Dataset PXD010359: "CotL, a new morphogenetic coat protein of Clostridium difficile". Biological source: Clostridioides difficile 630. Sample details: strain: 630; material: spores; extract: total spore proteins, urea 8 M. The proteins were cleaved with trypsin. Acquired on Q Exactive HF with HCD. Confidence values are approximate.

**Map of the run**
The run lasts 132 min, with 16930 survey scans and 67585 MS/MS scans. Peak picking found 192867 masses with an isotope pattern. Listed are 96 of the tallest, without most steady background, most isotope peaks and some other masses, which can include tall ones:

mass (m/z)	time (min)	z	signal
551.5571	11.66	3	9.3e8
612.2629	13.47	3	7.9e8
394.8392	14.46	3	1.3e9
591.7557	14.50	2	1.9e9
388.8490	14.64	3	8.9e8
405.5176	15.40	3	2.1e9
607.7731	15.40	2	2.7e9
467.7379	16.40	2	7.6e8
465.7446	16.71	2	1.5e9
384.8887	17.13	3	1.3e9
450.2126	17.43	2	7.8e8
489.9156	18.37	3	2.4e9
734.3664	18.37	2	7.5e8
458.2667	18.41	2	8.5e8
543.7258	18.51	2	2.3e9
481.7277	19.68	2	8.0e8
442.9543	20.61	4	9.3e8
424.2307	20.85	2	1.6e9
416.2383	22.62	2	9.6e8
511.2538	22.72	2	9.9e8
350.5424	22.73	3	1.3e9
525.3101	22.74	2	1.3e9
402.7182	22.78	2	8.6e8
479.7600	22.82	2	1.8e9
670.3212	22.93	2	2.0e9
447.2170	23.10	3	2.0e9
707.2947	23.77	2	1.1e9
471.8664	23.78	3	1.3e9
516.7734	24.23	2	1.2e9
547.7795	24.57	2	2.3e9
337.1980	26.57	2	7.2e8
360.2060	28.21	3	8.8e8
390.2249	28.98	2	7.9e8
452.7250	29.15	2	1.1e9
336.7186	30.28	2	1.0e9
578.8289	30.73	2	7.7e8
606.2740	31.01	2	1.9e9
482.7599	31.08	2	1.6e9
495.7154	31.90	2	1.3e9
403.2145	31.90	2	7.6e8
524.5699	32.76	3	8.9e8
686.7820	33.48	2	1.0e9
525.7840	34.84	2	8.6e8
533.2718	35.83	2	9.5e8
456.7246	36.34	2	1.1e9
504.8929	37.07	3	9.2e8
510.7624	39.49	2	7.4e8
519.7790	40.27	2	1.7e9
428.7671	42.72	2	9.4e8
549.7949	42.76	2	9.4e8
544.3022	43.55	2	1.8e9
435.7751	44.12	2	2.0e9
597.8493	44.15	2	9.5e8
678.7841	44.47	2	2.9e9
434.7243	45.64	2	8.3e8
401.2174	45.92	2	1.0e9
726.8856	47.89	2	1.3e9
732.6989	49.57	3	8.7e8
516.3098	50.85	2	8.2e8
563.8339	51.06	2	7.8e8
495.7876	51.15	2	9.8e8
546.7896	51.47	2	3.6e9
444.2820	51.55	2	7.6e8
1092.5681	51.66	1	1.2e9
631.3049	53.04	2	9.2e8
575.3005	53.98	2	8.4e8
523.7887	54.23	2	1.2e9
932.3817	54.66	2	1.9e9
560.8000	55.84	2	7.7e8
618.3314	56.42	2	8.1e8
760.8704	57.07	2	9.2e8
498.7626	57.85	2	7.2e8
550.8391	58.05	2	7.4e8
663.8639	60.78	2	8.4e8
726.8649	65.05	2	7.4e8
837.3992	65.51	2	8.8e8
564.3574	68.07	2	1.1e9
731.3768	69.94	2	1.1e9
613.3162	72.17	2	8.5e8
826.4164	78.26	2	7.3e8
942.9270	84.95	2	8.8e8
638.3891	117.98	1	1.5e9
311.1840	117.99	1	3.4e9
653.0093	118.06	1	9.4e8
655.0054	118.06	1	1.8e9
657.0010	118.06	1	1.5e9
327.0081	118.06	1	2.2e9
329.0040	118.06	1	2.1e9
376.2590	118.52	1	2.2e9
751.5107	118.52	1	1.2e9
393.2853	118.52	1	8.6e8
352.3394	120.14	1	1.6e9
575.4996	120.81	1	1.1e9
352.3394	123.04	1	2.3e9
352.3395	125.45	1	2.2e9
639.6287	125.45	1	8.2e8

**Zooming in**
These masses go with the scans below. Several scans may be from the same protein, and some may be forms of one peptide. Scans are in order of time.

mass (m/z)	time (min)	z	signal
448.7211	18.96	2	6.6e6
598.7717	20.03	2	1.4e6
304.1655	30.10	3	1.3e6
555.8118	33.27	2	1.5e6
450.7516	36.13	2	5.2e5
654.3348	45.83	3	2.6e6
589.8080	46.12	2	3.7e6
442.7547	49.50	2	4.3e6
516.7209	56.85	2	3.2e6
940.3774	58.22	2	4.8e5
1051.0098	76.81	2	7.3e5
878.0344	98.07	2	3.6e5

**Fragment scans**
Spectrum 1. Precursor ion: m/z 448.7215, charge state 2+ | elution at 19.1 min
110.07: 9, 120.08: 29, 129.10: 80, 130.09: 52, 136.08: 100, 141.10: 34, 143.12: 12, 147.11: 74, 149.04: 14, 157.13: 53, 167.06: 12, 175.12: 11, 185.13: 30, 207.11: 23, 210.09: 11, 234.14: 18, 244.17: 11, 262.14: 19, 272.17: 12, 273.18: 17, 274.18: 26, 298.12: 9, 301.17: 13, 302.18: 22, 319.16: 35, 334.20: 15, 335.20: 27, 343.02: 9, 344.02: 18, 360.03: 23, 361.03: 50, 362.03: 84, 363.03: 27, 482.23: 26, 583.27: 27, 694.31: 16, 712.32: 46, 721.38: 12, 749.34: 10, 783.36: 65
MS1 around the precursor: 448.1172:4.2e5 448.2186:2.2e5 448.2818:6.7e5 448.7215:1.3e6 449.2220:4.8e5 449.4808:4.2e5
What it could be: {"LAETYGDK": "99%"}
Annotated peaks: y1-H2O+ 129.10 | y1-NH3+ 130.09 | imm. Y 136.08 | y1+ 147.11 | a2+ 157.13 | b2+ 185.13 | y2+ 262.14 | y3+ 319.16 | y4+ 482.23 | y5+ 583.27 | y6-H2O+ 694.31 | y6+ 712.32 | y7+ 783.36

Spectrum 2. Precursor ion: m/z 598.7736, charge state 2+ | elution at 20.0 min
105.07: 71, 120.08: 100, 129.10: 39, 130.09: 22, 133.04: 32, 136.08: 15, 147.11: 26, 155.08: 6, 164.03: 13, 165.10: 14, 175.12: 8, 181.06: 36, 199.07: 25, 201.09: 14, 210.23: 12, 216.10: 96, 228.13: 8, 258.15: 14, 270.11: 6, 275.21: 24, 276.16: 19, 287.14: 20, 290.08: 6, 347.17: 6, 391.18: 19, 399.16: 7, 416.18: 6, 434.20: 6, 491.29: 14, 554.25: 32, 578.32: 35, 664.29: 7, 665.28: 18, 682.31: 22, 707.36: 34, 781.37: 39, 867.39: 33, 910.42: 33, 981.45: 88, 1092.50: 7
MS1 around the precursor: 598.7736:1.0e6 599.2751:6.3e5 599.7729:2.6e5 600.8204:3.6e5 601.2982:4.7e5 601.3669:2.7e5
What it could be: {"SQAEVQYDEK": "99%"}
Annotated peaks: y1-H2O+ 129.10 | y1-NH3+ 130.09 | imm. Y 136.08 | y1+ 147.11 | b2-NH3+ 199.07 | internal-AE 201.09 | b2+ 216.10 | internal-VQ 228.13 | y2-H2O+ 258.15 | b3-NH3+ 270.11 | y2+ 276.16 | b3+ 287.14 | y3+ 391.18 | b4+ 416.18 | y4+ 554.25 | y5-H2O+ 664.29 | y5-NH3+ 665.28 | y5+ 682.31 | y6+ 781.37 | y7+ 910.42 | y8+ 981.45 | y9-NH3+ 1092.50

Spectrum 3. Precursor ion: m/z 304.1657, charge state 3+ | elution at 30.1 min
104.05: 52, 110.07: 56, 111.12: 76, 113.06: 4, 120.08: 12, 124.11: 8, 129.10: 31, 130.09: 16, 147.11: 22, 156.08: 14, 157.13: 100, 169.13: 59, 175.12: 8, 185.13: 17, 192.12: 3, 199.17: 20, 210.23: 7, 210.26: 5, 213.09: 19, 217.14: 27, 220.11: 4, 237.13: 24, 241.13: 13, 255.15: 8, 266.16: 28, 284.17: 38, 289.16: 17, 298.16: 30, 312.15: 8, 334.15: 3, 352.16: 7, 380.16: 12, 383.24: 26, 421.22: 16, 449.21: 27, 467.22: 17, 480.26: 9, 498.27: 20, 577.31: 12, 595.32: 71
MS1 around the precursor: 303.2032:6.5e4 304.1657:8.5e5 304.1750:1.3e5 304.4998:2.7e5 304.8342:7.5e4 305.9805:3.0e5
What it could be: {"ALMPDVHK": "99%"}
Annotated peaks: imm. M 104.05 | imm. H 110.07 | y1-H2O+ 129.10 | y1-NH3+ 130.09 | y1+ 147.11 | a2+ 157.13 | b2+ 185.13 | y3++ 192.12 | internal-PD 213.09 | internal-VH 237.13 | y2-H2O+ 266.16 | y2+ 284.17 | y5-H2O++ 289.16 | y5++ 298.16 | internal-PDV 312.15 | internal-DVH 352.16 | y3+ 383.24 | internal-PDVH 449.21 | y4-H2O+ 480.26 | y4+ 498.27 | y5-H2O+ 577.31 | y5+ 595.32

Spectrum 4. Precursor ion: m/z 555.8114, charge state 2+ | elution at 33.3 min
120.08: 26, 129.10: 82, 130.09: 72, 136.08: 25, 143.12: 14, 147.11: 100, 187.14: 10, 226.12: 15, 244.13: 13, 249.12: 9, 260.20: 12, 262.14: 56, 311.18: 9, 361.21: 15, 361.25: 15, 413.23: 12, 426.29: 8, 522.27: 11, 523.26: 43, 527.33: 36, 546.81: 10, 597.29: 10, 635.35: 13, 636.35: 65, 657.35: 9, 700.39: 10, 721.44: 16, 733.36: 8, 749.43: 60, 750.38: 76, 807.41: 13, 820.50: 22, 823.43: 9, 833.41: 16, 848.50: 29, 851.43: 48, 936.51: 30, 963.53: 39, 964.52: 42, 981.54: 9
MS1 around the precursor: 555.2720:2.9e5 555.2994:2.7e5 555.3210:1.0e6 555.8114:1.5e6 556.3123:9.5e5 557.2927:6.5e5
What it could be: {"RTYTIDTLK": "99%"}
Annotated peaks: y1-H2O+ 129.10 | y1-NH3+ 130.09 | imm. Y 136.08 | y1+ 147.11 | y2+ 260.20 | y3+ 361.25 | b4+ 522.27 | precursor-H2O++ 546.81 | b5+ 635.35 | b6+ 750.38 | a7+ 823.43 | b7-H2O+ 833.41 | b7+ 851.43 | y8-H2O+ 936.51
Probably co-isolated: GPRPDIIVDK [z=2] - y2+ 262.14 | b3+ 311.18 | y3+ 361.21 | b5+ 523.26 | b6+ 636.35 | b7+ 749.43 | b8+ 848.50 | b9+ 963.53

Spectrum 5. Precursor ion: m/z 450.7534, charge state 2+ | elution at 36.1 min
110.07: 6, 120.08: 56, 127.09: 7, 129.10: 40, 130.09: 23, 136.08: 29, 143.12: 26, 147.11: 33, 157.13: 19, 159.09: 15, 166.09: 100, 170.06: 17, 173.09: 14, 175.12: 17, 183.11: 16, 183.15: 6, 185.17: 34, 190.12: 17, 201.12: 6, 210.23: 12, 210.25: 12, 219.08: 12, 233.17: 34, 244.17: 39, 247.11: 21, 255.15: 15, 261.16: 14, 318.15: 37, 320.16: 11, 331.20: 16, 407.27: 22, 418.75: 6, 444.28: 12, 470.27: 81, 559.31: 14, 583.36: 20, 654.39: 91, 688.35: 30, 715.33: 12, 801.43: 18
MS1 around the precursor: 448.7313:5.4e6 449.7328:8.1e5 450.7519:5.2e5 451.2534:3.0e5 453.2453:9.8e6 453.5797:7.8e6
What it could be: {"VM(+15.99)ALPTPR": "99%"}
Annotated peaks: y1+ 175.12 | b2-CH4SO+ 183.11 | b2+ 247.11 | y2-NH3+ 255.15 | b3+ 318.15 | precursor-CH4SO++ 418.75 | y4+ 470.27 | y5+ 583.36 | y6+ 654.39 | y7+ 801.43

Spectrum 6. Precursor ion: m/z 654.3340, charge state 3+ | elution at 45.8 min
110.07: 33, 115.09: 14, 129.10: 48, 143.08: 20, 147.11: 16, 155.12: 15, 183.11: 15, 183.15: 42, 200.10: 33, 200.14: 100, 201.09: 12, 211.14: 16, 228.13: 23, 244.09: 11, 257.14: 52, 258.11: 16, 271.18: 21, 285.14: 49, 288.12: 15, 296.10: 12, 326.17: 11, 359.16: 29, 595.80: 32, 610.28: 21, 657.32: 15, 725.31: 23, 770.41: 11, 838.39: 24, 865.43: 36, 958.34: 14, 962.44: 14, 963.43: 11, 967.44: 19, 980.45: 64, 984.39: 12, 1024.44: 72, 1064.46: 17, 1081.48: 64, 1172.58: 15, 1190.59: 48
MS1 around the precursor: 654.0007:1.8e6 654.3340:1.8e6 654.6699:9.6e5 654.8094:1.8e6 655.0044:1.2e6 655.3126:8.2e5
What it could be: unassigned
Part of the spectrum fits: NINELDSNFDK [z=2] - y1+ 147.11 | b2+ 228.13 | y5+ 610.28 | y6+ 725.31 | y7+ 838.39 | y8+ 967.44 | y9+ 1081.48

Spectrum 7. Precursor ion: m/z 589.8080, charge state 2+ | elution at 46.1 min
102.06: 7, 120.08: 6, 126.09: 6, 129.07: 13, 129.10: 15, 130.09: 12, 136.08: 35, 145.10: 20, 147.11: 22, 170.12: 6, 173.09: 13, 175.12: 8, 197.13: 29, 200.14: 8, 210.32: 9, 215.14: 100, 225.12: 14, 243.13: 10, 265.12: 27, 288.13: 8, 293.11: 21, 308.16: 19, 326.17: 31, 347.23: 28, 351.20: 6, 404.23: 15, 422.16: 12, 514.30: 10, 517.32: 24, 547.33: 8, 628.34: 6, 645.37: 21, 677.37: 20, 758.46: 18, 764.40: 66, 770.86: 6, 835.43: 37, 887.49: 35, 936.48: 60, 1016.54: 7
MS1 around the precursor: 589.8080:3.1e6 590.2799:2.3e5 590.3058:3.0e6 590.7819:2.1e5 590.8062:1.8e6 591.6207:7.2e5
What it could be: {"EITASC(+57.02)GISIK": "99%"}
Annotated peaks: a1+ 102.06 | y1-H2O+ 129.10 | y1-NH3+ 130.09 | internal-TA-CO 145.10 | y1+ 147.11 | internal-TA 173.09 | a2+ 215.14 | b2-H2O+ 225.12 | b2+ 243.13 | b3-H2O+ 326.17 | y3+ 347.23 | y6+ 677.37 | y7+ 764.40 | y8+ 835.43 | y9+ 936.48

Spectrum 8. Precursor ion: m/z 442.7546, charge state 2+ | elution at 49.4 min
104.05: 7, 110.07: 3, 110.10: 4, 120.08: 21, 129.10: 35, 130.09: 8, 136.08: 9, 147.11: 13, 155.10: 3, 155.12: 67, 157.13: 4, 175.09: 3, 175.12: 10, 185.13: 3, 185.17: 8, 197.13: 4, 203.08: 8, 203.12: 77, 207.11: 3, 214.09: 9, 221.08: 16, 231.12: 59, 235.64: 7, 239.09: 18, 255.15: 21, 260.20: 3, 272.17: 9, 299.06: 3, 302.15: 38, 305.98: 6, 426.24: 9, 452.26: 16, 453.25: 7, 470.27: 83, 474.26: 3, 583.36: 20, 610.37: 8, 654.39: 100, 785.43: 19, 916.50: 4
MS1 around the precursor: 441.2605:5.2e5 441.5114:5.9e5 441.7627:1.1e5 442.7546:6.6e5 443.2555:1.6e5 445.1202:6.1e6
Against scan 5, the neutral mass is about 16.00 Da lighter. Recurring here: that scan's y1+, y4+, y5+ and y6+. Shifted by that mass: that scan's b2+ to 231.12, b3+ to 302.15, y7+ to 785.43.
What it could be: {"VMALPTPR": "99%"}
Annotated peaks: imm. M 104.05 | internal-AL-CO 157.13 | internal-MA-CO 175.09 | y1+ 175.12 | internal-AL 185.13 | internal-MA 203.08 | a2+ 203.12 | b2+ 231.12 | y4++ 235.64 | y2-NH3+ 255.15 | y2+ 272.17 | b3+ 302.15 | y4-H2O+ 452.26 | y4-NH3+ 453.25 | y4+ 470.27 | y5+ 583.36 | y6+ 654.39 | y7+ 785.43

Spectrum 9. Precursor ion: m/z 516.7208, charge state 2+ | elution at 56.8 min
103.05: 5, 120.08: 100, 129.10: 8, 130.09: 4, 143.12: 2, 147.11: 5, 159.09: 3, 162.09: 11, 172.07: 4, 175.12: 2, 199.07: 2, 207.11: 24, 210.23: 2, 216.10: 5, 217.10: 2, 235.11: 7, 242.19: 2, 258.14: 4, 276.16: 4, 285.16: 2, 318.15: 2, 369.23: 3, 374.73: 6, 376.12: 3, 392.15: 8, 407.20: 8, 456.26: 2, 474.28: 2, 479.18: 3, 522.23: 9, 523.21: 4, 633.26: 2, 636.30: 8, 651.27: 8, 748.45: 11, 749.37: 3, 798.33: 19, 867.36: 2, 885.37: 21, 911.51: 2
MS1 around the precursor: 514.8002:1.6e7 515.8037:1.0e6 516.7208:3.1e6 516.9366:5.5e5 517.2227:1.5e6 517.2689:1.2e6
What it could be: {"FSFEDMEK": "99%"}
Annotated peaks: imm. F 120.08 | y1-H2O+ 129.10 | y1-NH3+ 130.09 | y1+ 147.11 | a2+ 207.11 | b2-H2O+ 217.10 | b2+ 235.11 | y2-H2O+ 258.14 | y2+ 276.16 | internal-EDM 376.12 | internal-FED 392.15 | y3+ 407.20 | internal-SFED 479.18 | y4+ 522.23 | y5-H2O+ 633.26 | y5+ 651.27 | y6+ 798.33 | y7-H2O+ 867.36 | y7+ 885.37

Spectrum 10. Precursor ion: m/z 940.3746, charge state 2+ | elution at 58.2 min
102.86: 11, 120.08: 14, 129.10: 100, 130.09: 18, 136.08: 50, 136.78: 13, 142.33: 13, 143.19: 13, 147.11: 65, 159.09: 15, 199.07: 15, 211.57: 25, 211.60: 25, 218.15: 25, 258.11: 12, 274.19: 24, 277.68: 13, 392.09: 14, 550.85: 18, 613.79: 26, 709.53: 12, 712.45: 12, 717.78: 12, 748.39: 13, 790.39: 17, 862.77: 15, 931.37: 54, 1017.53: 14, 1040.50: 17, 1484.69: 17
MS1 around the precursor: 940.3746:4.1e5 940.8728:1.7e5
What it could be: unknown

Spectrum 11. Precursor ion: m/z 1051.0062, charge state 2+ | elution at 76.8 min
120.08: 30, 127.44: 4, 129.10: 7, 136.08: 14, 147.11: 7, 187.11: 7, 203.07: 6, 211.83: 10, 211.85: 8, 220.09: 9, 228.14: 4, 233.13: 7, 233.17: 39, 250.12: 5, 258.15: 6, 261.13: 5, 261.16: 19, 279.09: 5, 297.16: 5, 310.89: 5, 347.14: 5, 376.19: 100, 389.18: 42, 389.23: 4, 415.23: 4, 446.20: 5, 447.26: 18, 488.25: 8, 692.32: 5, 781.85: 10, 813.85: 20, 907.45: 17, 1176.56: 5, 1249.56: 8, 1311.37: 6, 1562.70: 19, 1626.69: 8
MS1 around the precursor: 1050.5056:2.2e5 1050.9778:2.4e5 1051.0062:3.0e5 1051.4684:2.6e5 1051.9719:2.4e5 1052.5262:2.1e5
What it could be: no reliable match

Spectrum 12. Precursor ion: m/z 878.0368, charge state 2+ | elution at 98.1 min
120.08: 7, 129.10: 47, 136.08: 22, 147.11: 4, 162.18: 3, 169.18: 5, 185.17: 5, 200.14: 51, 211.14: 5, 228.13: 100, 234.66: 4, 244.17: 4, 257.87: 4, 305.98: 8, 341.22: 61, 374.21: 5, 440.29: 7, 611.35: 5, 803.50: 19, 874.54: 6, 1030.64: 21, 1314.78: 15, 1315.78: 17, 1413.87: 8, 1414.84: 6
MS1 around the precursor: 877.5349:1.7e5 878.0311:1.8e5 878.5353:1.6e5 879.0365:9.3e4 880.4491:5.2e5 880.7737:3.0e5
What it could be: unassigned

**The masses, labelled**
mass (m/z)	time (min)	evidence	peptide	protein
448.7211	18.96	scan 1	LAETYGDK	trxA2
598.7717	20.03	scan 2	SQAEVQYDEK	Peptidase, M22 family (Q18CP2)
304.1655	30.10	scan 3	ALMPDVHK	trxA2
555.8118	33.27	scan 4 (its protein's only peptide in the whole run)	RTYTIDTLK	nadD (rests on one peptide)
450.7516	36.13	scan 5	VM(+15.99)ALPTPR	Putative Se/S carrier protein-like domain-containing protein (Q181R7)
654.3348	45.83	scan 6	no label	-
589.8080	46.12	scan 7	EITASC(+57.02)GISIK	Putative Se/S carrier protein-like domain-containing protein (Q181R7)
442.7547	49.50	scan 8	VMALPTPR	Putative Se/S carrier protein-like domain-containing protein (Q181R7)
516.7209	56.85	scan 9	FSFEDMEK	Putative Se/S carrier protein-like domain-containing protein (Q181R7)
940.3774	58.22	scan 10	no label	-
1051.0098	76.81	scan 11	no label	-
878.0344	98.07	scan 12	no label	-

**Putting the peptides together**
- Scans 1 and 3: 2 peptides of Thioredoxin (trxA2, Q185M8). These scans cover residues 34-49 of its 105 residues.
- Scans 5, 7, 8 and 9: 3 peptides of Putative Se/S carrier protein-like domain-containing protein (CD630_36660, Q181R7). These scans cover residues 29-55 of its 87 residues.